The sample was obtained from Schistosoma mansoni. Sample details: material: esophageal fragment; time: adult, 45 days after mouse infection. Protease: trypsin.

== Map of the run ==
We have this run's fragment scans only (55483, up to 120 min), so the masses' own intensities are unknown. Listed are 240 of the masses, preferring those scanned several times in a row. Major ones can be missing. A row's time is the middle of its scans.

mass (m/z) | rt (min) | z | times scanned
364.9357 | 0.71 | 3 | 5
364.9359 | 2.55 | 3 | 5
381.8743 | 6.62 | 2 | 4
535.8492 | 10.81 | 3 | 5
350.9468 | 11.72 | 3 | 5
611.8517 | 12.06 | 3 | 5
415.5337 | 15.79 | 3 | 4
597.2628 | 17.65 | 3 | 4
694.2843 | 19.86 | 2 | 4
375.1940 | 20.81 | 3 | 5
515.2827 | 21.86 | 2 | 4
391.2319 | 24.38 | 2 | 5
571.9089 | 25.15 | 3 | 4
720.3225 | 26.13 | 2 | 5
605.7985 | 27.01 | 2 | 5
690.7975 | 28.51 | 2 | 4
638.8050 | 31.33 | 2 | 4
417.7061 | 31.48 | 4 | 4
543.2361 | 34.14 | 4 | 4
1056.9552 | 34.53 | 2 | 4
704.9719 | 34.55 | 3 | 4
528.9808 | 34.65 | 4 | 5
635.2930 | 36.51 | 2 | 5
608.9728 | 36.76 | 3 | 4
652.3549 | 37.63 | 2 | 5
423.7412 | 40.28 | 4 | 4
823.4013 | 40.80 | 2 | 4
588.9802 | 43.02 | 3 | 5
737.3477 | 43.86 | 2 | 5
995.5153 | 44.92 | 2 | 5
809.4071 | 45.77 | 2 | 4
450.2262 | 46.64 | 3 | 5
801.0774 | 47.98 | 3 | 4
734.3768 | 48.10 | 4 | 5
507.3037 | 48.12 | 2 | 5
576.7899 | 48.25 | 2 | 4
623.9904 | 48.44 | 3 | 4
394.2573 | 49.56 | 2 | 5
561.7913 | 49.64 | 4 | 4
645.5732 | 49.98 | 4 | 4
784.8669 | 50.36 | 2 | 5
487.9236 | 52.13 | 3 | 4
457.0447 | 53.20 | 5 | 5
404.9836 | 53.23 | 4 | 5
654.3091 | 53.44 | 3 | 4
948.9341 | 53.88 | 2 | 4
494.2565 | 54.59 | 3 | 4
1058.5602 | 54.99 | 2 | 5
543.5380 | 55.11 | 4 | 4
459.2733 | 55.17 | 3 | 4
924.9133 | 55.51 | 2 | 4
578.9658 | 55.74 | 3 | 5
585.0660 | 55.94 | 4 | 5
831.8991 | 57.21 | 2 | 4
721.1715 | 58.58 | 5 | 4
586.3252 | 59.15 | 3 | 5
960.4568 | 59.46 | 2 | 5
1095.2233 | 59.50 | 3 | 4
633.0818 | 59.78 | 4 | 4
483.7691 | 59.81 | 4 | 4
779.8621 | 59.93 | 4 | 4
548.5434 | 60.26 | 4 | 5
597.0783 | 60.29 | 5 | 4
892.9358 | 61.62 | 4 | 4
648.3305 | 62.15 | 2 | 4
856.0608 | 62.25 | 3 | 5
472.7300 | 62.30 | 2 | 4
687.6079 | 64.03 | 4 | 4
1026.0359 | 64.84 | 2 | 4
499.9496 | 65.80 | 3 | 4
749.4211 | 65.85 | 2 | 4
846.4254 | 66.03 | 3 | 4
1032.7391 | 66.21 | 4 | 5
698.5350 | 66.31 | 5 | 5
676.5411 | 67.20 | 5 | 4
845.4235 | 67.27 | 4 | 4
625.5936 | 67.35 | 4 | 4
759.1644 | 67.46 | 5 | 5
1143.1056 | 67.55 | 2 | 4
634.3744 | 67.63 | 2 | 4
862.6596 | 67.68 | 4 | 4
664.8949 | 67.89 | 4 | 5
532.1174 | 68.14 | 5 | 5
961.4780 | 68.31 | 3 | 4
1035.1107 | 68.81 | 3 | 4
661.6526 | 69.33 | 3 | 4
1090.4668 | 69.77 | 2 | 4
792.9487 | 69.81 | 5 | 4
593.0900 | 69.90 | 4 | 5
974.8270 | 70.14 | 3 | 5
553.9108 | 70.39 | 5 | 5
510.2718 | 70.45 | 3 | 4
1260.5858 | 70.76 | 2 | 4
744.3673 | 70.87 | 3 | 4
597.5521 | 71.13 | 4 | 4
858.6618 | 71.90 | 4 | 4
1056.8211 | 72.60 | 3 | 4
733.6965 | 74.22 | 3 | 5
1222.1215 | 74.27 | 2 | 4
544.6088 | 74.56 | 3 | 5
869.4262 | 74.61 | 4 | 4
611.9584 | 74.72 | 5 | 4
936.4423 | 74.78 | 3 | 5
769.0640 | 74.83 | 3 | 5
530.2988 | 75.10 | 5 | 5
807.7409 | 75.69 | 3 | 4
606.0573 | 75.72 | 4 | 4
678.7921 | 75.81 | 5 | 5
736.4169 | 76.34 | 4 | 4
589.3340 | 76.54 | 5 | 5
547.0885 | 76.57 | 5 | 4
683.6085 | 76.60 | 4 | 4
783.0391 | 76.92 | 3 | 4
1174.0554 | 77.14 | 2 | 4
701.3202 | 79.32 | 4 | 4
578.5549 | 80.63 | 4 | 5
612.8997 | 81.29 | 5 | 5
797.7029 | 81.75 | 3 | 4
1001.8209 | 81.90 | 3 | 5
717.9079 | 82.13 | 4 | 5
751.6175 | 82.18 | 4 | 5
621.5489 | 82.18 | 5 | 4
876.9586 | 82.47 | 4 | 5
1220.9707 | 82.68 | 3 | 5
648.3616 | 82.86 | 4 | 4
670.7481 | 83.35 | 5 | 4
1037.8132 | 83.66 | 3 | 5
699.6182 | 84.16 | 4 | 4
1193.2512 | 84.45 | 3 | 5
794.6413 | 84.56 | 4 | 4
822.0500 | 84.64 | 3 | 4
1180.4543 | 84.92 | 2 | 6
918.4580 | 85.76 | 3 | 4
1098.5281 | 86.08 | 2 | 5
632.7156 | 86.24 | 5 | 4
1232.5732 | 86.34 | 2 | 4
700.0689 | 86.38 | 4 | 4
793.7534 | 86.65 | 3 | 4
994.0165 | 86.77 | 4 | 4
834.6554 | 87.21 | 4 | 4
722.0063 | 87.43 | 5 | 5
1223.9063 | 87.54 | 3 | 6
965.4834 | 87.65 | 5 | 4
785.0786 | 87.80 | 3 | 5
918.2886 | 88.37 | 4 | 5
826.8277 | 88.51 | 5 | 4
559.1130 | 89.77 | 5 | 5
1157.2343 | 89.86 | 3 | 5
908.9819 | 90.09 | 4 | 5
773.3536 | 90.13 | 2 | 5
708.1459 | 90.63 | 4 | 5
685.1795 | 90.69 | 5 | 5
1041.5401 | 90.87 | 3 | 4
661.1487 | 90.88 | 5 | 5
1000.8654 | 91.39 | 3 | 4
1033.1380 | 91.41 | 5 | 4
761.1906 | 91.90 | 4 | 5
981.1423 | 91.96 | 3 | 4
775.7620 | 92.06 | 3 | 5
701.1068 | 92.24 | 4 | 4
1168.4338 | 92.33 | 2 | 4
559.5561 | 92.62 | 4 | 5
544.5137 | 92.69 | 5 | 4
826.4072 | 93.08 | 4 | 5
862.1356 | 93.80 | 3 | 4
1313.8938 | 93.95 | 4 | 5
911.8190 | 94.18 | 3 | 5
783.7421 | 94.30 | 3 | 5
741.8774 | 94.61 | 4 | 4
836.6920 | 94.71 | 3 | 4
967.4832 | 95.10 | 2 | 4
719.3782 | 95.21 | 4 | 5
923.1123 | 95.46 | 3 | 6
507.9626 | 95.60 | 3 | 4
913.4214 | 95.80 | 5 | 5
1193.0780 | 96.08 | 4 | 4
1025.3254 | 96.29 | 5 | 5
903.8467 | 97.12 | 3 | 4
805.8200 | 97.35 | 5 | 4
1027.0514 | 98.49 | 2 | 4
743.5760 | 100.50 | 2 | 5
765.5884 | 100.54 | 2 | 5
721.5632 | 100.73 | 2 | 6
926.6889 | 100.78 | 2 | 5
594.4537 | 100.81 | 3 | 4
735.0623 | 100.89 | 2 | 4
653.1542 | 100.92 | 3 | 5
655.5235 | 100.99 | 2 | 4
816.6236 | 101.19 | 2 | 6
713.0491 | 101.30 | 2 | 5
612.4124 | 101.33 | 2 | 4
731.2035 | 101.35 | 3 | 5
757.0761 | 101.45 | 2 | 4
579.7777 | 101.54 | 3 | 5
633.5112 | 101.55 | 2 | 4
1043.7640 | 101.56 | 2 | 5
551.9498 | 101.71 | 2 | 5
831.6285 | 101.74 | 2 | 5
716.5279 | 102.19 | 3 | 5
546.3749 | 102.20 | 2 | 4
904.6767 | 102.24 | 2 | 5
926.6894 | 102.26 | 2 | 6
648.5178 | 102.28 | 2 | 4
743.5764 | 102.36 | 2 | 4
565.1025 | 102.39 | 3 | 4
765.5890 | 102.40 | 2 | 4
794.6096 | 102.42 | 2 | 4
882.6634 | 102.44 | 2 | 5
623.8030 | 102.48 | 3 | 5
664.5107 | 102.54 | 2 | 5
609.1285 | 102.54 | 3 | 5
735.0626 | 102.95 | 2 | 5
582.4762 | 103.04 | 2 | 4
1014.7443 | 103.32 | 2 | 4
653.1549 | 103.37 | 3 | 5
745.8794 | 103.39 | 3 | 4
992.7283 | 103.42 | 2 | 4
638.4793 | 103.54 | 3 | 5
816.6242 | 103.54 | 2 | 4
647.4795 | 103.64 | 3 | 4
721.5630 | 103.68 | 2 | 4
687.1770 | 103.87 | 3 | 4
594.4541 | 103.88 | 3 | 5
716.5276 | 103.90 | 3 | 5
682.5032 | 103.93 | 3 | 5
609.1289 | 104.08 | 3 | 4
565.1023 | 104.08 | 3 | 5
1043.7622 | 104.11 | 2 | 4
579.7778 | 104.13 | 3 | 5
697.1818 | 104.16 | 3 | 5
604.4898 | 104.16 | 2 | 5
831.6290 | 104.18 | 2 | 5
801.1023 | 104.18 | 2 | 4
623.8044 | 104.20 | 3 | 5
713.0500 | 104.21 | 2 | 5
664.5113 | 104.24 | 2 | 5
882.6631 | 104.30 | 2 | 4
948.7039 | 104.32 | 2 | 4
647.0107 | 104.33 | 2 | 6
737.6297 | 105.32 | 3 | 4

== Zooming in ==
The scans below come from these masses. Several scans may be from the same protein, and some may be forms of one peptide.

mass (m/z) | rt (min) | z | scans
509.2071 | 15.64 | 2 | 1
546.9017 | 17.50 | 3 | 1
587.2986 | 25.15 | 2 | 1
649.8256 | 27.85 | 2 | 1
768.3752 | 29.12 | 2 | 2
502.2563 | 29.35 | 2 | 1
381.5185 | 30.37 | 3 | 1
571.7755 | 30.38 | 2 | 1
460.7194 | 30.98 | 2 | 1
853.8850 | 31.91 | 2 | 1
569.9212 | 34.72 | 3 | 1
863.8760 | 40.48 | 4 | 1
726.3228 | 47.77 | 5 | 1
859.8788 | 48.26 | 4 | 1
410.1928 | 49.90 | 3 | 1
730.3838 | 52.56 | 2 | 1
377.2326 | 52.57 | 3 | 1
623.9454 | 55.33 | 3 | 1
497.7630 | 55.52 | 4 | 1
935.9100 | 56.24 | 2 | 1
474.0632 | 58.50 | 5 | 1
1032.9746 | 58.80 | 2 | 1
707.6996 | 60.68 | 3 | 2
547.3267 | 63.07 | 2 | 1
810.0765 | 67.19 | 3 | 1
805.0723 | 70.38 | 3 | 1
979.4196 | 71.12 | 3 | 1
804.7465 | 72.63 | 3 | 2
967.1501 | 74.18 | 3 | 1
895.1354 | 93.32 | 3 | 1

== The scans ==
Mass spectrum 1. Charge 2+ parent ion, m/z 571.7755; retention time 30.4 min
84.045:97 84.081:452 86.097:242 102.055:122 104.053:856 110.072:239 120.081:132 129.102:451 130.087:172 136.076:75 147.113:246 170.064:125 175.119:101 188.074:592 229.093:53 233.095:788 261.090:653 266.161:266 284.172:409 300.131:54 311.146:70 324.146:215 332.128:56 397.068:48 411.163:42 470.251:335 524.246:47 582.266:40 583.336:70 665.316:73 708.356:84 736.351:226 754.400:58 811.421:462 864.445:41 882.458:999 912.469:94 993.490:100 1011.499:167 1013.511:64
Fragment annotation: 147.113 (y1 +K) | 284.172 (y2 +H) | 470.251 (y3 +W) | 583.336 (y4 +I) | 754.400 (y6 +GN) | 811.421 (y7 +G) | 882.458 (y8 +A) | 1011.499 (y9 +E) | 261.090 (b2 +ME) | 332.128 (b3 +A) | 129.102 (y1-H2O) | 130.087 (y1-NH3) | 266.161 (y2-H2O) | 993.490 (y9-H2O) | 233.095 (a2) | 229.093 (internal-GGN) | 300.131 (internal-AGGN) | 324.146 (internal-WH) | 84.045 (imm(E-H2O)) | 84.081 (imm(K-NH3)) | 86.097 (imm(L/I)) | 102.055 (imm(E)) | 104.053 (imm(M)) | 110.072 (imm(H))
Leading candidate: MEAGGNIWHK [confident, 99%]

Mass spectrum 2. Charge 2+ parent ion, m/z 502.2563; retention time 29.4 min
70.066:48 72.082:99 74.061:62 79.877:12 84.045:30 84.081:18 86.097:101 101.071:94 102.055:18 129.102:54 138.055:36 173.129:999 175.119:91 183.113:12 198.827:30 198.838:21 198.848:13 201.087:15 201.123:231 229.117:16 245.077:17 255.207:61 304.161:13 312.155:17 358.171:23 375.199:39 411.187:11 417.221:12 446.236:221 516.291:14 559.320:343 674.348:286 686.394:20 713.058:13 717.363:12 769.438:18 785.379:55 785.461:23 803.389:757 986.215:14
Fragment annotation: 175.119 (y1 +R) | 304.161 (y2 +E) | 375.199 (y3 +A) | 446.236 (y4 +A) | 559.320 (y5 +I) | 674.348 (y6 +D) | 803.389 (y7 +E) | 201.123 (b2 +TV) | 358.171 (y3-NH3) | 785.379 (y7-H2O) | 183.113 (b2-H2O) | 312.155 (b3-H2O) | 74.061 (a1) | 173.129 (a2) | 201.087 (internal-AE) | 229.117 (internal-VE) | 245.077 (internal-ED) | 72.082 (imm(V)) | 84.045 (imm(E-H2O)) | 86.097 (imm(L/I)) | 102.055 (imm(E))
Leading candidate: TVEDIAAER [confident, 99%]

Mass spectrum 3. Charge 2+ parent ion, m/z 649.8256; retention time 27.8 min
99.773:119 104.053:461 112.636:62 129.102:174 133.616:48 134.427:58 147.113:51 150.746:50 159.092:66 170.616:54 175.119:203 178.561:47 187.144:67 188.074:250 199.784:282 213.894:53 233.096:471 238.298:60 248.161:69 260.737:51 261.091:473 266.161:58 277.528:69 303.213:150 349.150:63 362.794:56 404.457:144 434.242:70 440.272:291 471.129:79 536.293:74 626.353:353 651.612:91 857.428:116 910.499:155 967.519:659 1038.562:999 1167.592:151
Relative to scan 1, the neutral mass is about 156.10 Da heavier. Shared peaks include that scan's b2. Shifted by that mass: scan 1's y1 to 303.213 (y2 here), y2 to 440.272 (y3 here), y3 to 626.353 (y4 here), y6 to 910.499 (y7 here), y7 to 967.519 (y8 here).
Fragment annotation: 175.119 (y1 +R) | 303.213 (y2 +K) | 440.272 (y3 +H) | 626.353 (y4 +W) | 910.499 (y7 +GNI) | 967.519 (y8 +G) | 1038.562 (y9 +A) | 1167.592 (y10 +E) | 261.091 (b2 +ME) | 233.096 (a2) | 266.161 (internal-HK) | 104.053 (imm(M)) | 159.092 (imm(W))
Leading candidate: MEAGGNIWHKR [confident, 99%]

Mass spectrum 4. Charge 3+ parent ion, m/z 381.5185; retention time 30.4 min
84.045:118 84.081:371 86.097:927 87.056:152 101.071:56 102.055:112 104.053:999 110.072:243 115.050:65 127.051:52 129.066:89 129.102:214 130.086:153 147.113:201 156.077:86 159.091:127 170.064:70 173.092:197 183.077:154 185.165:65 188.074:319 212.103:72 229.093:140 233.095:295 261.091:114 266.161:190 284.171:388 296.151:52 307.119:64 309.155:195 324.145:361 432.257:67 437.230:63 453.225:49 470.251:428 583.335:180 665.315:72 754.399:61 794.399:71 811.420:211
Same neutral mass as scan 1, in a different charge state and at about the same time. The peaks in common include scan 1's b2, y1, y2, y3, y4, y6 and y7.
Fragment annotation: 147.113 (y1 +K) | 284.171 (y2 +H) | 470.251 (y3 +W) | 583.335 (y4 +I) | 754.399 (y6 +GN) | 811.420 (y7 +G) | 261.091 (b2 +ME) | 129.102 (y1-H2O) | 130.086 (y1-NH3) | 266.161 (y2-H2O) | 453.225 (y3-NH3) | 794.399 (y7-NH3) | 233.095 (a2) | 101.071 (internal-AG-CO) | 115.050 (internal-GG) | 129.066 (internal-AG) | 229.093 (internal-GGN) | 296.151 (internal-WH-CO) | 324.145 (internal-WH) | 437.230 (internal-IWH) | 84.045 (imm(E-H2O)) | 84.081 (imm(K-NH3)) | 86.097 (imm(L/I)) | 87.056 (imm(N)) | 102.055 (imm(E)) | 104.053 (imm(M)) | 110.072 (imm(H)) | 159.091 (imm(W))
Leading candidate: MEAGGNIWHK [confident, 99%]

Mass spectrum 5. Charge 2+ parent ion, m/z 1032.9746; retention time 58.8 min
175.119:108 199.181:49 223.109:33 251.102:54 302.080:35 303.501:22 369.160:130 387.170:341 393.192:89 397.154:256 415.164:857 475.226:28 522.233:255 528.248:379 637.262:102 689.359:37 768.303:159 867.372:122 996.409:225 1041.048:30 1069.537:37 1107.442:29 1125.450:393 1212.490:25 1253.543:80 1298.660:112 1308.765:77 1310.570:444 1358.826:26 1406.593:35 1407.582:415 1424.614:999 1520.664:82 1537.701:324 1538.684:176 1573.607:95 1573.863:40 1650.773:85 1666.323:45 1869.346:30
Fragment annotation: 175.119 (y1 +R) | 393.192 (y3 +SM) | 522.233 (y4 +E) | 637.262 (y5 +D) | 768.303 (y6 +M) | 867.372 (y7 +V) | 996.409 (y8 +E) | 1125.450 (y9 +E) | 1253.543 (y10 +K) | 1310.570 (y11 +G) | 1424.614 (y12 +N) | 1537.701 (y13 +I) | 1650.773 (y14 +L) | 302.080 (b3 +C(+39.99)GT) | 415.164 (b4 +I) | 528.248 (b5 +L) | 1069.537 (b10) | 1107.442 (y9-H2O) | 1406.593 (y12-H2O) | 1407.582 (y12-NH3) | 1520.664 (y13-NH3) | 397.154 (b4-H2O) | 387.170 (a4)
Leading candidate: C(+39.99)GTILINGKEEVMDESMR [likely, 70%] or something unlisted [unlikely, 30%]

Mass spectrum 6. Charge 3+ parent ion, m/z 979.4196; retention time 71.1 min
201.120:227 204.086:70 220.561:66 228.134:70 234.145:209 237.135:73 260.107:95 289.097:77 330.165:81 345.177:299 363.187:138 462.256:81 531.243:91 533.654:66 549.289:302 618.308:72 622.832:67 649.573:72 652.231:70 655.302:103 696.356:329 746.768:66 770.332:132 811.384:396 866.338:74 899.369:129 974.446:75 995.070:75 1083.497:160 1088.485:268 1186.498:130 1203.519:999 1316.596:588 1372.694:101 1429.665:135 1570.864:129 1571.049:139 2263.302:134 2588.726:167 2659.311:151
Fragment annotation: 234.145 (y2 +SK) | 363.187 (y3 +E) | 462.256 (y4 +V) | 549.289 (y5 +S) | 696.356 (y6 +F) | 811.384 (y7 +D) | 974.446 (y8 +Y) | 1088.485 (y9 +N) | 1203.519 (y10 +D) | 1316.596 (y11 +L) | 1429.665 (y12 +L) | 201.120 (b2 +SL) | 330.165 (b3 +E) | 531.243 (b5 +NS) | 345.177 (y3-H2O) | 1186.498 (y10-NH3) | 228.134 (internal-NL) | 289.097 (internal-C(+57.02)Q)
Leading candidate: SLENSDGSEC(+57.02)QWNLLDNYDFSVESK [confident, 99%]
Probable co-eluting peptide: MGAISQTNC(+57.02)NFAGSHVGVSIGEDGPSQMALEDMAMFR, charge 4, m/z 979.69; its peaks: 260.107 (b3) | 655.302 (y5) | 770.332 (y6) | 899.369 (y7) | 1083.497 (y9)

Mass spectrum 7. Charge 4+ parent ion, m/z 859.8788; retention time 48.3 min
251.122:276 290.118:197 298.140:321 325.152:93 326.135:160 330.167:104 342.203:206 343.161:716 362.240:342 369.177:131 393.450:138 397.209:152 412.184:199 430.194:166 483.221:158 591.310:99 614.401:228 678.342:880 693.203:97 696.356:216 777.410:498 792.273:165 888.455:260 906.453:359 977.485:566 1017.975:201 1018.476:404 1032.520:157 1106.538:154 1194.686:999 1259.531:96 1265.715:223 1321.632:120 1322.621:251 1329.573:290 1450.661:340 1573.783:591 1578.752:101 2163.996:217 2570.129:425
Fragment annotation: 362.240 (y3 +SKK) | 591.310 (y5 +ND) | 678.342 (y6 +S) | 777.410 (y7 +V) | 906.453 (y8 +E) | 977.485 (y9 +A) | 1106.538 (y10 +E) | 1321.632 (y12 +SQ) | 1450.661 (y13 +E) | 1578.752 (y14 +K) | 1017.975 (y18^2) | 2163.996 (y19 +E) | 1329.573 (y23^2) | 343.161 (b3 +NDL) | 430.194 (b4 +S) | 325.152 (b3-H2O) | 326.135 (b3-NH3) | 412.184 (b4-H2O) | 483.221 (b5-H2O) | 290.118 (internal-SAM) | 1018.476 (y18^2 isotope)
Leading candidate: NDLSAMFSYEDEPETEKESQEAEVSNDSKK [confident, 99%]

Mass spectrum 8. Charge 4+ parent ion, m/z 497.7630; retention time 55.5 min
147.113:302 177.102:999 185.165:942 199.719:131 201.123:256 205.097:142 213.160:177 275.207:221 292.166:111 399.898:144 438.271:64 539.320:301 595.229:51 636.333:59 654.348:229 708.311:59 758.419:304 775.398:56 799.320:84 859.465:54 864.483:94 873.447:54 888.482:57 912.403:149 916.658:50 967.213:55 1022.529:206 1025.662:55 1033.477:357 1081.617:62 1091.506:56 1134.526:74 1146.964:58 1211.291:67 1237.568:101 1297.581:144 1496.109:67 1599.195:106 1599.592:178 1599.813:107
Fragment annotation: 147.113 (y1 +K) | 275.207 (y2 +K) | 438.271 (y3 +Y) | 539.320 (y4 +T) | 654.348 (y5 +D) | 864.483 (y7 +PL) | 213.160 (b2 +VL) | 636.333 (y5-H2O) | 185.165 (a2) | 595.229 (internal-C(+57.02)DYR)
Leading candidate: VLGFC(+57.02)DYRLPLDTYKK [probable, 90%]

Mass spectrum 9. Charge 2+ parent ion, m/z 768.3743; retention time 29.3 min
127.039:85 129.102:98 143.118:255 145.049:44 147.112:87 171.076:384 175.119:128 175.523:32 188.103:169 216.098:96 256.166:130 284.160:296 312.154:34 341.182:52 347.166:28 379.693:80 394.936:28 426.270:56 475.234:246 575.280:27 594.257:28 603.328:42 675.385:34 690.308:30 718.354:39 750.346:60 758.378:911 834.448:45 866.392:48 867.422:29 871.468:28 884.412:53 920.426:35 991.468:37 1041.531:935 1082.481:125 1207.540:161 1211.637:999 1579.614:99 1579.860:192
Fragment annotation: no assignments
Leading candidate: unknown

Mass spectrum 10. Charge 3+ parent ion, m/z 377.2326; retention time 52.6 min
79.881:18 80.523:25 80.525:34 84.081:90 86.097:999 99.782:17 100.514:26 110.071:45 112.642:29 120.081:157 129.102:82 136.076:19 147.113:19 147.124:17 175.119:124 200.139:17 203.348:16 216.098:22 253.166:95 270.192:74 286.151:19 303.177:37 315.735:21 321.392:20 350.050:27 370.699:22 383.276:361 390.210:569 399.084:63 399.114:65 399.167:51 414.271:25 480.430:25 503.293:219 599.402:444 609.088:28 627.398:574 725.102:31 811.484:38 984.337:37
Fragment annotation: 175.119 (y1 +R) | 303.177 (y2 +Q) | 390.210 (y3 +S) | 503.293 (y4 +I) | 270.192 (b2 +IR) | 383.276 (b3 +I) | 627.398 (b5 +PF) | 286.151 (y2-NH3) | 253.166 (b2-NH3) | 599.402 (a5) | 216.098 (internal-SQ) | 86.097 (imm(L/I)) | 120.081 (imm(F))
Leading candidate: IRIPFISQR [confident, 99%]

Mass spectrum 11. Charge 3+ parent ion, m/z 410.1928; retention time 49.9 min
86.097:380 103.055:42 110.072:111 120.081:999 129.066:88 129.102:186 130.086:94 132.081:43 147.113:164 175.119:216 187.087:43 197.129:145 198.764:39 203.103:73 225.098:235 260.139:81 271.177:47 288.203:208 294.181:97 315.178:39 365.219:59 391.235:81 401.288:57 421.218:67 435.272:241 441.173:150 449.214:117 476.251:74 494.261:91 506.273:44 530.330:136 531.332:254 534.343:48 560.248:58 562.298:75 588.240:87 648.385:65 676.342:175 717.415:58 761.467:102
Fragment annotation: 147.113 (y1 +K) | 294.181 (y2 +F) | 365.219 (y3 +A) | 494.261 (y4 +E) | 225.098 (b2 +SH) | 441.173 (b4 +TD) | 588.240 (b5 +F) | 129.102 (y1-H2O) | 130.086 (y1-NH3) | 476.251 (y4-H2O) | 560.248 (a5) | 110.072 (imm(H)) | 120.081 (imm(F))
Leading candidate: SHTDFFEAFK [confident, 99%]
Probable co-eluting peptide: ELSHLNVFLR, charge 3, m/z 409.90; its peaks: 175.119 (y1) | 288.203 (y2) | 435.272 (y3) | 534.343 (y4) | 648.385 (y5) | 761.467 (y6)

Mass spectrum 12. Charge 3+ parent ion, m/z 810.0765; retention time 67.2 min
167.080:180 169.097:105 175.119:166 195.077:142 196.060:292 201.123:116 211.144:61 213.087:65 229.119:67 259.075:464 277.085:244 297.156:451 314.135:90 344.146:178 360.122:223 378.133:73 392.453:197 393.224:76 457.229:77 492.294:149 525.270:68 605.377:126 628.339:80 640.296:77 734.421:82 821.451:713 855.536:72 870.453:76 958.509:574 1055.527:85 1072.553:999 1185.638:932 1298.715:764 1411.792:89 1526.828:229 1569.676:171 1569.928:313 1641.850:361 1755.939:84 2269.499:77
Fragment annotation: 175.119 (y1 +R) | 393.224 (y3 +FA) | 492.294 (y4 +V) | 605.377 (y5 +I) | 734.421 (y6 +E) | 821.451 (y7 +S) | 958.509 (y8 +H) | 1072.553 (y9 +N) | 1185.638 (y10 +L) | 1298.715 (y11 +L) | 1411.792 (y12 +I) | 1526.828 (y13 +D) | 1641.850 (y14 +D) | 277.085 (b2 +EM(+15.99)) | 378.133 (b3 +T) | 1055.527 (y9-NH3) | 213.087 (b2-CH4SO) | 259.075 (b2-H2O) | 314.135 (b3-CH4SO) | 360.122 (b3-H2O) | 169.097 (internal-PA) | 201.123 (internal-ID-CO) | 229.119 (internal-ID) | 297.156 (internal-PAQ) | 344.146 (internal-IDD) | 457.229 (internal-IDDI) | 525.270 (internal-PAQID) | 640.296 (internal-PAQIDD)
Leading candidate: EM(+15.99)TPAQIDDILLNHSEIVFAR [confident, 99%]

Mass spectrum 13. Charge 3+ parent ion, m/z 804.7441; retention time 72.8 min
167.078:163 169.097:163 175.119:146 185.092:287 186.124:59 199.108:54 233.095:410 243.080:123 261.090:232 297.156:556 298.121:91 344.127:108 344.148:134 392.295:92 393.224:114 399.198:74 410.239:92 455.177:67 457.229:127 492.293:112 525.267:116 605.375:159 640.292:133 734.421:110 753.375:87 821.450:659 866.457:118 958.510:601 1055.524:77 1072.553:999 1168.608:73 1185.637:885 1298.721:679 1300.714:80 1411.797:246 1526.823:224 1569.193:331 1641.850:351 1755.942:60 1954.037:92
Compared with scan 12, this peptide measures about 16.00 Da lighter. The peaks in common include that scan's y7, y8, y9, y10, y11, y12, y13 and y14. Shifted by that mass: that scan's b2 to 261.090.
Fragment annotation: 175.119 (y1 +R) | 393.224 (y3 +FA) | 492.293 (y4 +V) | 605.375 (y5 +I) | 734.421 (y6 +E) | 821.450 (y7 +S) | 958.510 (y8 +H) | 1072.553 (y9 +N) | 1185.637 (y10 +L) | 1298.721 (y11 +L) | 1411.797 (y12 +I) | 1526.823 (y13 +D) | 1641.850 (y14 +D) | 1954.037 (y17 +AQI) | 261.090 (b2 +EM) | 1055.524 (y9-NH3) | 1168.608 (y10-NH3) | 243.080 (b2-H2O) | 344.127 (b3-H2O) | 233.095 (a2) | 169.097 (internal-PA) | 199.108 (internal-TP) | 297.156 (internal-PAQ) | 410.239 (internal-PAQI) | 457.229 (internal-IDDI) | 525.267 (internal-PAQID) | 640.292 (internal-PAQIDD)
Leading candidate: EMTPAQIDDILLNHSEIVFAR [confident, 99%]

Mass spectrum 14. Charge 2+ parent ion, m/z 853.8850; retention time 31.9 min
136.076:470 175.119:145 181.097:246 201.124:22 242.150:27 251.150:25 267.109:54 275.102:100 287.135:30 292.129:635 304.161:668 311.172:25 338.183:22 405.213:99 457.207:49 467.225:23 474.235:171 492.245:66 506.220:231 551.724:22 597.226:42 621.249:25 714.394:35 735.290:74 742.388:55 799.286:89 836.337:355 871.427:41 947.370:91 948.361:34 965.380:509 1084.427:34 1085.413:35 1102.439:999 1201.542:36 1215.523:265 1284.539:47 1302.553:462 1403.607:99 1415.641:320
Fragment annotation: 175.119 (y1 +R) | 304.161 (y2 +E) | 506.220 (y4 +SD) | 621.249 (y5 +D) | 735.290 (y6 +N) | 836.337 (y7 +T) | 965.380 (y8 +E) | 1102.439 (y9 +H) | 551.724 (y9^2) | 1215.523 (y10 +I) | 1302.553 (y11 +S) | 1415.641 (y12 +L) | 292.129 (b2 +YQ) | 405.213 (b3 +L) | 492.245 (b4 +S) | 742.388 (b6 +IH) | 871.427 (b7 +E) | 1201.542 (b10 +TND) | 1403.607 (b12 +SD) | 287.135 (y2-NH3) | 947.370 (y8-H2O) | 948.361 (y8-NH3) | 1084.427 (y9-H2O) | 1085.413 (y9-NH3) | 1284.539 (y11-H2O) | 275.102 (b2-NH3) | 474.235 (b4-H2O) | 714.394 (a6) | 201.124 (internal-LS) | 242.150 (internal-QL) | 251.150 (internal-IH) | 267.109 (internal-HE) | 338.183 (internal-SIH) | 467.225 (internal-SIHE) | 136.076 (imm(Y))
Leading candidate: YQLSIHETNDSDER [confident, 99%]

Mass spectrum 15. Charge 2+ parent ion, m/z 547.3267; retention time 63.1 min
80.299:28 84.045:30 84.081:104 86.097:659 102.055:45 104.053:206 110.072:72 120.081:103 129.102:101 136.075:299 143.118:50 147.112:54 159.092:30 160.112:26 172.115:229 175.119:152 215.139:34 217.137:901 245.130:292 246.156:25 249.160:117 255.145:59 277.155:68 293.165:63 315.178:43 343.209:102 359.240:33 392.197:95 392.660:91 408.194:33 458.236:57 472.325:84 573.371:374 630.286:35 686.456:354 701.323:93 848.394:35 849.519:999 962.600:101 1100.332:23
Fragment annotation: 175.119 (y1 +R) | 246.156 (y2 +A) | 359.240 (y3 +I) | 472.325 (y4 +L) | 573.371 (y5 +T) | 686.456 (y6 +L) | 849.519 (y7 +Y) | 962.600 (y8 +I) | 245.130 (b2 +MI) | 408.194 (b3 +Y) | 217.137 (a2) | 215.139 (internal-LT) | 249.160 (internal-IY-CO) | 277.155 (internal-IY) | 86.097 (imm(L/I)) | 104.053 (imm(M)) | 136.075 (imm(Y))
Leading candidate: MIYLTLIAR [confident, 99%]

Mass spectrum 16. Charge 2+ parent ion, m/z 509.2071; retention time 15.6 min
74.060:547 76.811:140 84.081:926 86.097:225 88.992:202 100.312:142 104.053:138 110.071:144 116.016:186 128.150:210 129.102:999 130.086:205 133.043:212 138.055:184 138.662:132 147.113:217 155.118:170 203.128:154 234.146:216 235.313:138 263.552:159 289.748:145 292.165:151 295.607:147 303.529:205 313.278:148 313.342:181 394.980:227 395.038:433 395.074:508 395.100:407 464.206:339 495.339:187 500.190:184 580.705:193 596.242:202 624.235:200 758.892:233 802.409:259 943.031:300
Fragment annotation: 147.113 (y1 +K) | 234.146 (y2 +S) | 464.206 (b3 +RC(+57.02)F) | 624.235 (b4 +C(+57.02)) | 129.102 (y1-H2O) | 130.086 (y1-NH3) | 596.242 (a4) | 84.081 (imm(K-NH3)) | 133.043 (imm(C(cam)))
Leading candidate: RC(+57.02)FC(+57.02)C(+57.02)SK [likely, 65%] or something unlisted [unlikely, 35%]

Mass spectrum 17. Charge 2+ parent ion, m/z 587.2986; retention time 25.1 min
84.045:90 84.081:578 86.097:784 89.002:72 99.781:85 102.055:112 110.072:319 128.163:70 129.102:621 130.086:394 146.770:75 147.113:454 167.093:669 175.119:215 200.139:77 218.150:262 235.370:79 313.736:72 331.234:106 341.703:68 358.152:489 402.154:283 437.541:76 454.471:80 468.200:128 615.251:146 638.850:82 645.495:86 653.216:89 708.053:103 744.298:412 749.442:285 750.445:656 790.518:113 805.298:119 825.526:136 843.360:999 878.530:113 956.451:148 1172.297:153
Fragment annotation: 147.113 (y1 +K) | 218.150 (y2 +A) | 331.234 (y3 +L) | 358.152 (b2 +(+57.02)-HY) | 615.251 (b4 +QE) | 744.298 (b5 +E) | 843.360 (b6 +V) | 956.451 (b7 +L) | 129.102 (y1-H2O) | 130.086 (y1-NH3) | 200.139 (y2-H2O) | 468.200 (b3-H2O) | 167.093 (a1) | 84.045 (imm(E-H2O)) | 84.081 (imm(K-NH3)) | 86.097 (imm(L/I)) | 102.055 (imm(E)) | 110.072 (imm(H))
Leading candidate: (+57.02)-HYQEEVLAK [possible, 45%] or H(+57.02)YQEEVLAK [unlikely, 20%] or something unlisted [unlikely, 35%]

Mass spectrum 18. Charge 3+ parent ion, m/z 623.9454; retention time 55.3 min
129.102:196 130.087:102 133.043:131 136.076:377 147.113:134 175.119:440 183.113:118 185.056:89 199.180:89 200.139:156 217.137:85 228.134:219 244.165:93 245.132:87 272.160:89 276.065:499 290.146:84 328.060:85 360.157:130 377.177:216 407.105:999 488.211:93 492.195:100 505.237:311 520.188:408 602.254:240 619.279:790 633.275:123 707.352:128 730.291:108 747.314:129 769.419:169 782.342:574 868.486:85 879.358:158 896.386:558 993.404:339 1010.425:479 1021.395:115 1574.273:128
Fragment annotation: 175.119 (y1 +R) | 290.146 (y2 +D) | 377.177 (y3 +S) | 505.237 (y4 +Q) | 619.279 (y5 +N) | 782.342 (y6 +Y) | 896.386 (y7 +N) | 1010.425 (y8 +N) | 276.065 (b2 +C(+57.02)D) | 407.105 (b3 +M) | 520.188 (b4 +L) | 633.275 (b5 +L) | 747.314 (b6 +N) | 488.211 (y4-NH3) | 602.254 (y5-NH3) | 879.358 (y7-NH3) | 993.404 (y8-NH3) | 730.291 (b6-NH3) | 133.043 (a1) | 492.195 (a4) | 200.139 (internal-LN-CO) | 217.137 (internal-ML-CO) | 228.134 (internal-LN) | 245.132 (internal-ML) | 360.157 (internal-DML) | 136.076 (imm(Y))
Leading candidate: C(+57.02)DMLLNLNNYNQSDR [confident, 99%]

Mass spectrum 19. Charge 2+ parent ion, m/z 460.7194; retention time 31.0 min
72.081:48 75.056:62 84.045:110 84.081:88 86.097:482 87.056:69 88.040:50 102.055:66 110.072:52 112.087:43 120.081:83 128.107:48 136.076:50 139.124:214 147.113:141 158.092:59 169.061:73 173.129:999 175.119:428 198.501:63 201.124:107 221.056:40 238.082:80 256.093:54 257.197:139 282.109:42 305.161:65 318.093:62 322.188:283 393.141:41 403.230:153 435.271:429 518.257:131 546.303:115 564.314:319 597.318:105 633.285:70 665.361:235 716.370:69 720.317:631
Fragment annotation: 175.119 (y1 +R) | 403.230 (y3 +LD) | 518.257 (y4 +D) | 633.285 (y5 +D) | 720.317 (y6 +S) | 201.124 (b2 +SI) | 158.092 (y1-NH3) | 173.129 (a2) | 318.093 (internal-SDD) | 86.097 (imm(L/I)) | 88.040 (imm(D)) | 112.087 (imm(R-NH3))
Leading candidate: SISDDLDR [confident, 99%]

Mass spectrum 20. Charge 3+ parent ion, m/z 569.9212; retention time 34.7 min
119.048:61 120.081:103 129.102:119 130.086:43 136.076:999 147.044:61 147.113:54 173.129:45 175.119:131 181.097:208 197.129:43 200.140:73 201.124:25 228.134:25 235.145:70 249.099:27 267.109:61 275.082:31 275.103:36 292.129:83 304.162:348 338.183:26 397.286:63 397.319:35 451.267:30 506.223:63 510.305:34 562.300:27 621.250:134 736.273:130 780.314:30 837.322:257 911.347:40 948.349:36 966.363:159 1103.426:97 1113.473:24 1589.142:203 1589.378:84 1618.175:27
Against scan 14, the neutral mass is about 0.99 Da heavier. Recurring here: that scan's b2, y1, y2, y4 and y5. Shifted by that mass: scan 14's y6 to 736.273, y7 to 837.322, y8 to 966.363, y9 to 1103.426.
Fragment annotation: 175.119 (y1 +R) | 304.162 (y2 +E) | 506.223 (y4 +SD) | 621.250 (y5 +D) | 736.273 (y6 +N(+0.98)) | 837.322 (y7 +T) | 966.363 (y8 +E) | 1103.426 (y9 +H) | 292.129 (b2 +YQ) | 948.349 (y8-H2O) | 275.103 (b2-NH3) | 173.129 (internal-LS-CO) | 201.124 (internal-LS) | 249.099 (internal-HE-H2O) | 267.109 (internal-HE) | 338.183 (internal-SIH) | 451.267 (internal-LSIH) | 136.076 (imm(Y))
Leading candidate: YQLSIHETN(+0.98)DSDER [confident, 99%]

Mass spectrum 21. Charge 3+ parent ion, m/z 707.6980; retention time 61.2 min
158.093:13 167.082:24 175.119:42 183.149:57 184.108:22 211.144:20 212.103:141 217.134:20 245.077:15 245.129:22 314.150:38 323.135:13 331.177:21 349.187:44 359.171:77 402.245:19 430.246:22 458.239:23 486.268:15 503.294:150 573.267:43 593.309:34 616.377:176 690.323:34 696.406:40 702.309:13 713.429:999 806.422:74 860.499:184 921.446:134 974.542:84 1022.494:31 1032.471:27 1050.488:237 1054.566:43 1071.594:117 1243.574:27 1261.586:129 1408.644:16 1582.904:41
Fragment annotation: 175.119 (y1 +R) | 402.245 (y3 +NL) | 503.294 (y4 +T) | 616.377 (y5 +L) | 713.429 (y6 +P) | 860.499 (y7 +F) | 974.542 (y8 +N) | 1071.594 (y9 +P) | 349.187 (b3 +KGY) | 593.309 (b5 +PF) | 806.422 (b7 +NV) | 921.446 (b8 +D) | 1050.488 (b9 +E) | 1261.586 (b11 +PN) | 1408.644 (b12 +F) | 158.093 (y1-NH3) | 486.268 (y4-NH3) | 696.406 (y6-NH3) | 1054.566 (y9-NH3) | 331.177 (b3-H2O) | 690.323 (b6-NH3) | 1032.471 (b9-H2O) | 1243.574 (b11-H2O) | 1022.494 (a9) | 183.149 (internal-PL-CO) | 184.108 (internal-PN-CO) | 211.144 (internal-PL) | 212.103 (internal-PN) | 217.134 (internal-PF-CO) | 245.077 (internal-DE) | 245.129 (internal-PF) | 359.171 (internal-PFN) | 458.239 (internal-PFNV) | 573.267 (internal-PFNVD) | 702.309 (internal-PFNVDE)
Leading candidate: KGYPFNVDEPNFPLTNLR [confident, 99%]

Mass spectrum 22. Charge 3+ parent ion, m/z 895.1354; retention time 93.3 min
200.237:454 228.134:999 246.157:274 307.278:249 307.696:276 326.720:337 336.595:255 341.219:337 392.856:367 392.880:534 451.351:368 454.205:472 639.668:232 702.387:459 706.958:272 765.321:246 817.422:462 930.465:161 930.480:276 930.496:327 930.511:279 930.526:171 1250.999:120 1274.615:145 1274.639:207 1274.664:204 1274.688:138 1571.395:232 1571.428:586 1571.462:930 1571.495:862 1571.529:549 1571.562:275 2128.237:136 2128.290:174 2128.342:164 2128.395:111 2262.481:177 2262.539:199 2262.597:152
Fragment annotation: 246.157 (y2 +AR) | 702.387 (y6) | 817.422 (y7 +D) | 930.496 (y8 +L) | 1274.664 (y11 +AC(+57.02)I) | 228.134 (b2 +LN) | 341.219 (b3 +L)
Leading candidate: LNLSDPEVESLLVAC(+57.02)ILDNTIQAR [probable, 90%]

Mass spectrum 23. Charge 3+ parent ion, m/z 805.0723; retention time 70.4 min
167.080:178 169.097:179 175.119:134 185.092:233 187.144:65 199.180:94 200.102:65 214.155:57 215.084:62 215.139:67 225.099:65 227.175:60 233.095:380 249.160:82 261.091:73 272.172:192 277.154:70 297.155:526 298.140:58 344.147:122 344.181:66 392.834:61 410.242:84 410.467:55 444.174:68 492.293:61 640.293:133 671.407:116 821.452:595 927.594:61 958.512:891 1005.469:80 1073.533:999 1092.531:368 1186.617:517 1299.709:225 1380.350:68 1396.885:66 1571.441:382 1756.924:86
Compared with scan 13, the neutral mass is about 0.98 Da heavier. The peaks in common include scan 13's b2, y1, y4, y7 and y8. Moved by the same mass: scan 13's y9 to 1073.533, y10 to 1186.617, y11 to 1299.709.
Fragment annotation: 175.119 (y1 +R) | 492.293 (y4 +VFA) | 821.452 (y7 +SEI) | 958.512 (y8 +H) | 1073.533 (y9 +N(+0.98)) | 1186.617 (y10 +L) | 1299.709 (y11 +L) | 261.091 (b2 +EM) | 233.095 (a2) | 169.097 (internal-PA) | 199.180 (internal-IL-CO) | 200.102 (internal-AQ) | 225.099 (internal-HS) | 227.175 (internal-IL) | 297.155 (internal-PAQ) | 344.147 (internal-IDD) | 410.242 (internal-PAQI) | 640.293 (internal-PAQIDD)
Leading candidate: EMTPAQIDDILLN(+0.98)HSEIVFAR [probable, 90%]

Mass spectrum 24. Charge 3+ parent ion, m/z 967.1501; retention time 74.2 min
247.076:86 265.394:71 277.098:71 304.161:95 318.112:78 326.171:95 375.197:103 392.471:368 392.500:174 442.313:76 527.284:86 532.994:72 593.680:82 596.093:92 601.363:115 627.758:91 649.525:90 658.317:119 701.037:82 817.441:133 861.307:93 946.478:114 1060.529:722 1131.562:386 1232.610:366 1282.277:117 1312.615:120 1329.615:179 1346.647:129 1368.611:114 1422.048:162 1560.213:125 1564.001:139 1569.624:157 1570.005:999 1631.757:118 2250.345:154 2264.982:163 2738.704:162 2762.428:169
Fragment annotation: 304.161 (y2 +ER) | 375.197 (y3 +A) | 601.363 (y5 +LL) | 817.441 (y7 +SE) | 946.478 (y8 +E) | 1060.529 (y9 +N) | 1131.562 (y10 +A) | 1232.610 (y11 +T) | 1346.647 (y12 +N) | 318.112 (b3 +AMD) | 658.317 (b7) | 1329.615 (y12-NH3) | 326.171 (internal-PVE)
Leading candidate: AMDIGLGLSAPVEADLNTANESELLAER [probable, 90%]

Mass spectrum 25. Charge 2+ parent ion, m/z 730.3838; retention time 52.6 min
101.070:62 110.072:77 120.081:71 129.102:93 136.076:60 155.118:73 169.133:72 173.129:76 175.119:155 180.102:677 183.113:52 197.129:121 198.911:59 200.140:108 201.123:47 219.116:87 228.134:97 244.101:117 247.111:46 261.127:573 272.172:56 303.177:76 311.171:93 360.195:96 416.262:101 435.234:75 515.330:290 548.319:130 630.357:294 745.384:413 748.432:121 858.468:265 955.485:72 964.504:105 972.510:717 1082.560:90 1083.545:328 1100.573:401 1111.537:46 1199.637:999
Fragment annotation: 175.119 (y1 +R) | 303.177 (y2 +Q) | 416.262 (y3 +L) | 515.330 (y4 +V) | 630.357 (y5 +D) | 745.384 (y6 +D) | 858.468 (y7 +I) | 972.510 (y8 +N) | 1100.573 (y9 +Q) | 1199.637 (y10 +V) | 261.127 (b2 +IM(+15.99)) | 360.195 (b3 +V) | 955.485 (y8-NH3) | 1082.560 (y9-H2O) | 1083.545 (y9-NH3) | 197.129 (b2-CH4SO) | 200.140 (internal-VQ-CO) | 219.116 (internal-M(+15.99)V-CO) | 228.134 (internal-VQ) | 247.111 (internal-M(+15.99)V) | 101.070 (imm(Q))
Leading candidate: IM(+15.99)VQNIDDVLQR [confident, 99%]

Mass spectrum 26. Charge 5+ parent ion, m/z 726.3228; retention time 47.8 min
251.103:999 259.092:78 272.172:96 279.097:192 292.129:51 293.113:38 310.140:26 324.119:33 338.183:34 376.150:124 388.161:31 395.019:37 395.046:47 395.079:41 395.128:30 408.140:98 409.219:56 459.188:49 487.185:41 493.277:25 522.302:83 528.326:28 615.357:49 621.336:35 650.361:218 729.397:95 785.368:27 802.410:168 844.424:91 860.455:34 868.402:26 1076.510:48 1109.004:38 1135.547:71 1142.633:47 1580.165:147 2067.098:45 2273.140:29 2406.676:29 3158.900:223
Fragment annotation: 272.172 (y2 +PR) | 528.326 (y4 +QK) | 615.357 (y5 +S) | 729.397 (y6 +N) | 844.424 (y7 +D) | 1135.547 (y9 +YQ) | 868.402 (y21^3) | 279.097 (b2 +DY) | 408.140 (b3 +E) | 251.103 (a2) | 259.092 (internal-EE) | 292.129 (internal-YQ) | 293.113 (internal-YE) | 376.150 (internal-PDY) | 388.161 (internal-SYH)
Leading candidate: DYEEPDYISYHGFYM(+15.99)RPPTDYQDNSQKPR [probable, 90%]

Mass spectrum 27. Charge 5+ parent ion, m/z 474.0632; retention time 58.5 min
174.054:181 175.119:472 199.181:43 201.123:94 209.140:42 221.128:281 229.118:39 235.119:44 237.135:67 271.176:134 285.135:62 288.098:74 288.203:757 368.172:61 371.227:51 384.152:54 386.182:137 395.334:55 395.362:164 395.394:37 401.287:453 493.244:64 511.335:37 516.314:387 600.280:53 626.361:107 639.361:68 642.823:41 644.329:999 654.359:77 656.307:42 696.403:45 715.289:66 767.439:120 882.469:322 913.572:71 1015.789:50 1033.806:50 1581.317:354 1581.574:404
Fragment annotation: 175.119 (y1 +R) | 288.203 (y2 +I) | 401.287 (y3 +I) | 516.314 (y4 +D) | 386.182 (b3 +TFH) | 600.280 (b5 +VD) | 271.176 (y2-NH3) | 368.172 (b3-H2O) | 221.128 (a2) | 201.123 (internal-LD-CO) | 209.140 (internal-HV-CO) | 229.118 (internal-LD) | 237.135 (internal-HV) | 285.135 (internal-FH)
Leading candidate: TFHVDKNELDAIRPTLDIIR [probable, 90%]

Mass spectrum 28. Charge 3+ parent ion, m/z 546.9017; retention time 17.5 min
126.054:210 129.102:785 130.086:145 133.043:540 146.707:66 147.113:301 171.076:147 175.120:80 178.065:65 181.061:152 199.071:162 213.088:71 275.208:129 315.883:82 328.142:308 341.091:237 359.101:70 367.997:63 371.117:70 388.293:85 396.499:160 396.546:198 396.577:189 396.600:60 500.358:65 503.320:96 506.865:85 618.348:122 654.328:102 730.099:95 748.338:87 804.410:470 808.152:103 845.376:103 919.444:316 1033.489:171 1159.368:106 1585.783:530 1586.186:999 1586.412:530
Fragment annotation: 147.113 (y1 +K) | 275.208 (y2 +K) | 388.293 (y3 +L) | 503.320 (y4 +D) | 618.348 (y5 +D) | 804.410 (y7 +GE) | 919.444 (y8 +D) | 1033.489 (y9 +N) | 129.102 (y1-H2O) | 130.086 (y1-NH3) | 199.071 (b2-H2O) | 359.101 (b3-H2O) | 133.043 (imm(C(cam)))
Leading candidate: ESC(+57.02)QTNDGEDDLKK [confident, 99%]

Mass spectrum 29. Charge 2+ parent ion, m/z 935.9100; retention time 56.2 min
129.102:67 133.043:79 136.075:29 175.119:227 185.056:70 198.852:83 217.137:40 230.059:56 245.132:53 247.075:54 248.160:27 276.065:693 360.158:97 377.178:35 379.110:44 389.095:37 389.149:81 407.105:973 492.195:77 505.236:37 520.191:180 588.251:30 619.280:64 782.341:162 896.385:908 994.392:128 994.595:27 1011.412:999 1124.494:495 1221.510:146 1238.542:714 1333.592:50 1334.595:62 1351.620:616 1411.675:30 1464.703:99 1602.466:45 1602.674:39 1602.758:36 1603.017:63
Against scan 18, this peptide measures about 0.99 Da heavier. The peaks in common include that scan's b3, b4, y1, y3, y4, y5, y6 and y7. Shifted by that mass: scan 18's y8 to 1011.412.
Fragment annotation: 175.119 (y1 +R) | 377.178 (y3 +SD) | 505.236 (y4 +Q) | 619.280 (y5 +N) | 782.341 (y6 +Y) | 896.385 (y7 +N) | 1011.412 (y8 +N(+0.98)) | 1124.494 (y9 +L) | 1238.542 (y10 +N) | 1351.620 (y11 +L) | 1464.703 (y12 +L) | 276.065 (b2 +C(+57.02)D) | 407.105 (b3 +M) | 520.191 (b4 +L) | 994.392 (y8-NH3) | 1221.510 (y10-NH3) | 1334.595 (y11-NH3) | 389.095 (b3-H2O) | 133.043 (a1) | 379.110 (a3) | 492.195 (a4) | 217.137 (internal-ML-CO) | 245.132 (internal-ML) | 247.075 (internal-DM) | 360.158 (internal-DML) | 136.075 (imm(Y))
Leading candidate: C(+57.02)DMLLNLN(+0.98)NYNQSDR [confident, 98%]

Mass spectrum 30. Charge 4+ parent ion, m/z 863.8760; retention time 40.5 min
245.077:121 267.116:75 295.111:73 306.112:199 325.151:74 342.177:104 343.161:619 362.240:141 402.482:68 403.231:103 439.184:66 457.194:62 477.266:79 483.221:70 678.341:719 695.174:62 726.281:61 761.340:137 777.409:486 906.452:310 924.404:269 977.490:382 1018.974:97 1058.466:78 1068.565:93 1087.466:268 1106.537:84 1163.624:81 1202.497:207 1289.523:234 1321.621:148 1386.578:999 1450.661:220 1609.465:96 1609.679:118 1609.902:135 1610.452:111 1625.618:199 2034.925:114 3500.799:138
Against scan 7, this peptide measures about 15.99 Da heavier. Recurring here: scan 7's y3, y6, y7, y8, y9, y10, y12 and y13.
Fragment annotation: 362.240 (y3 +SKK) | 477.266 (y4 +D) | 678.341 (y6 +SN) | 777.409 (y7 +V) | 906.452 (y8 +E) | 977.490 (y9 +A) | 1106.537 (y10 +E) | 1321.621 (y12 +SQ) | 1450.661 (y13 +E) | 343.161 (b3 +NDL) | 325.151 (b3-H2O) | 483.221 (b5-H2O) | 245.077 (internal-ED) | 267.116 (internal-M(+15.99)F-CO) | 295.111 (internal-M(+15.99)F) | 306.112 (internal-SAM(+15.99)) | 457.194 (internal-EPET)
Leading candidate: NDLSAM(+15.99)FSYEDEPETEKESQEAEVSNDSKK [probable, 90%]

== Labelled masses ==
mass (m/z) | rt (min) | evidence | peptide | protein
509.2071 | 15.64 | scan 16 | RC(+57.02)FC(+57.02)C(+57.02)SK (uncertain) | Crp-related (G4V7B6), if the peptide is right
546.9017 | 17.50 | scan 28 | ESC(+57.02)QTNDGEDDLKK | COP9 signalosome complex subunit 2 (G4V8G0)
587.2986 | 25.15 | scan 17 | (+57.02)-HYQEEVLAK (only a guess) | Crp-related (G4V7B6), if the peptide is right
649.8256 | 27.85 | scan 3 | MEAGGNIWHKR | Crp-related (G4V7B6)
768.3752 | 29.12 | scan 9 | unlabelled | -
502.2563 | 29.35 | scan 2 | TVEDIAAER | Sodium/potassium-transporting ATPase subunit alpha (A0A3Q0KLP2)
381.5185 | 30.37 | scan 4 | MEAGGNIWHK | Crp-related (G4V7B6)
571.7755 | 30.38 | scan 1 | MEAGGNIWHK | Crp-related (G4V7B6)
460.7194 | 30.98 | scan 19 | SISDDLDR | Prominin (Prom) protein, putative (A0A5K4EMM8)
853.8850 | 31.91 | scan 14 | YQLSIHETNDSDER | Sodium/potassium-transporting ATPase subunit alpha (A0A3Q0KLP2)
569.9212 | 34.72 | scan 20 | YQLSIHETN(+0.98)DSDER | Sodium/potassium-transporting ATPase subunit alpha (A0A3Q0KLP2)
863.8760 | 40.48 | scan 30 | NDLSAM(+15.99)FSYEDEPETEKESQEAEVSNDSKK | Signal peptide peptidase (A0A5K4FCU6)
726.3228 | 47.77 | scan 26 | DYEEPDYISYHGFYM(+15.99)RPPTDYQDNSQKPR | Prominin (Prom) protein, putative (A0A5K4EMM8)
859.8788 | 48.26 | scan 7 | NDLSAMFSYEDEPETEKESQEAEVSNDSKK | Signal peptide peptidase (A0A5K4FCU6)
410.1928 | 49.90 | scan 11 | SHTDFFEAFK | COP9 signalosome complex subunit 2 (G4V8G0)
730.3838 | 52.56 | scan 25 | IM(+15.99)VQNIDDVLQR | Vesicle-trafficking protein SEC22b (A0A3Q0KEG2)
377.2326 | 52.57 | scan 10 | IRIPFISQR | COP9 signalosome complex subunit 2 (G4V8G0)
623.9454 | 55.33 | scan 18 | C(+57.02)DMLLNLNNYNQSDR | Crp-related (G4V7B6)
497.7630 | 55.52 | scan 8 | VLGFC(+57.02)DYRLPLDTYKK | Sodium/potassium-transporting ATPase subunit alpha (A0A3Q0KLP2)
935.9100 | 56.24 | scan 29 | C(+57.02)DMLLNLN(+0.98)NYNQSDR | Crp-related (G4V7B6)
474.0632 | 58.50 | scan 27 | TFHVDKNELDAIRPTLDIIR | Prominin (Prom) protein, putative (A0A5K4EMM8)
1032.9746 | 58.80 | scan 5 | C(+39.99)GTILINGKEEVMDESMR (uncertain) | Sodium/potassium-transporting ATPase subunit alpha (A0A3Q0KLP2), if the peptide is right
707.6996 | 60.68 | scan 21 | KGYPFNVDEPNFPLTNLR | Sodium/potassium-transporting ATPase subunit alpha (A0A3Q0KLP2)
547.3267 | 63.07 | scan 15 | MIYLTLIAR | Vesicle-trafficking protein SEC22b (A0A3Q0KEG2)
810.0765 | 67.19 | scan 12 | EM(+15.99)TPAQIDDILLNHSEIVFAR | Sodium/potassium-transporting ATPase subunit alpha (A0A3Q0KLP2)
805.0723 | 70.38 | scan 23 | EMTPAQIDDILLN(+0.98)HSEIVFAR | Sodium/potassium-transporting ATPase subunit alpha (A0A3Q0KLP2)
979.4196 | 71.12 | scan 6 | SLENSDGSEC(+57.02)QWNLLDNYDFSVESK | Signal peptide peptidase (A0A5K4FCU6)
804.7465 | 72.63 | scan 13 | EMTPAQIDDILLNHSEIVFAR | Sodium/potassium-transporting ATPase subunit alpha (A0A3Q0KLP2)
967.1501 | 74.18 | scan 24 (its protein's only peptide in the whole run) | AMDIGLGLSAPVEADLNTANESELLAER | KH_dom_type_1 domain-containing protein (A0A5K4F1D6) (rests on one peptide)
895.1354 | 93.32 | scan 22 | LNLSDPEVESLLVAC(+57.02)ILDNTIQAR | COP9 signalosome complex subunit 2 (G4V8G0)

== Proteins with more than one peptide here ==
- Scans 1, 3, 4, 18 and 29: 3 peptides of Crp-related (G4V7B6). These scans cover residues 24-34 and 41-55 of its 76 residues. Scans 16 and 17 may belong here too.
- Scans 2, 8, 12, 13, 14, 20, 21 and 23: 5 peptides of Sodium/potassium-transporting ATPase subunit alpha (A0A3Q0KLP2). These scans cover residues 484-497, 547-579, 635-643 and 667-687 of its 1019 residues. Scan 5 may belong here too.
- Scans 6, 7 and 30: 2 peptides of Signal peptide peptidase (A0A5K4FCU6). These scans cover residues 135-159 and 337-366 of its 368 residues.
- Scans 10, 11, 22 and 28: 4 peptides of COP9 signalosome complex subunit 2 (G4V8G0). These scans cover residues 176-189, 253-262 and 368-400 of its 445 residues.
- Scans 15 and 25: 2 peptides of Vesicle-trafficking protein SEC22b (A0A3Q0KEG2). These scans cover residues 1-9 and 147-158 of its 214 residues.
- Scans 19, 26 and 27: 3 peptides of Prominin (Prom) protein, putative (A0A5K4EMM8). These scans cover residues 362-369, 546-565 and 817-845 of its 891 residues.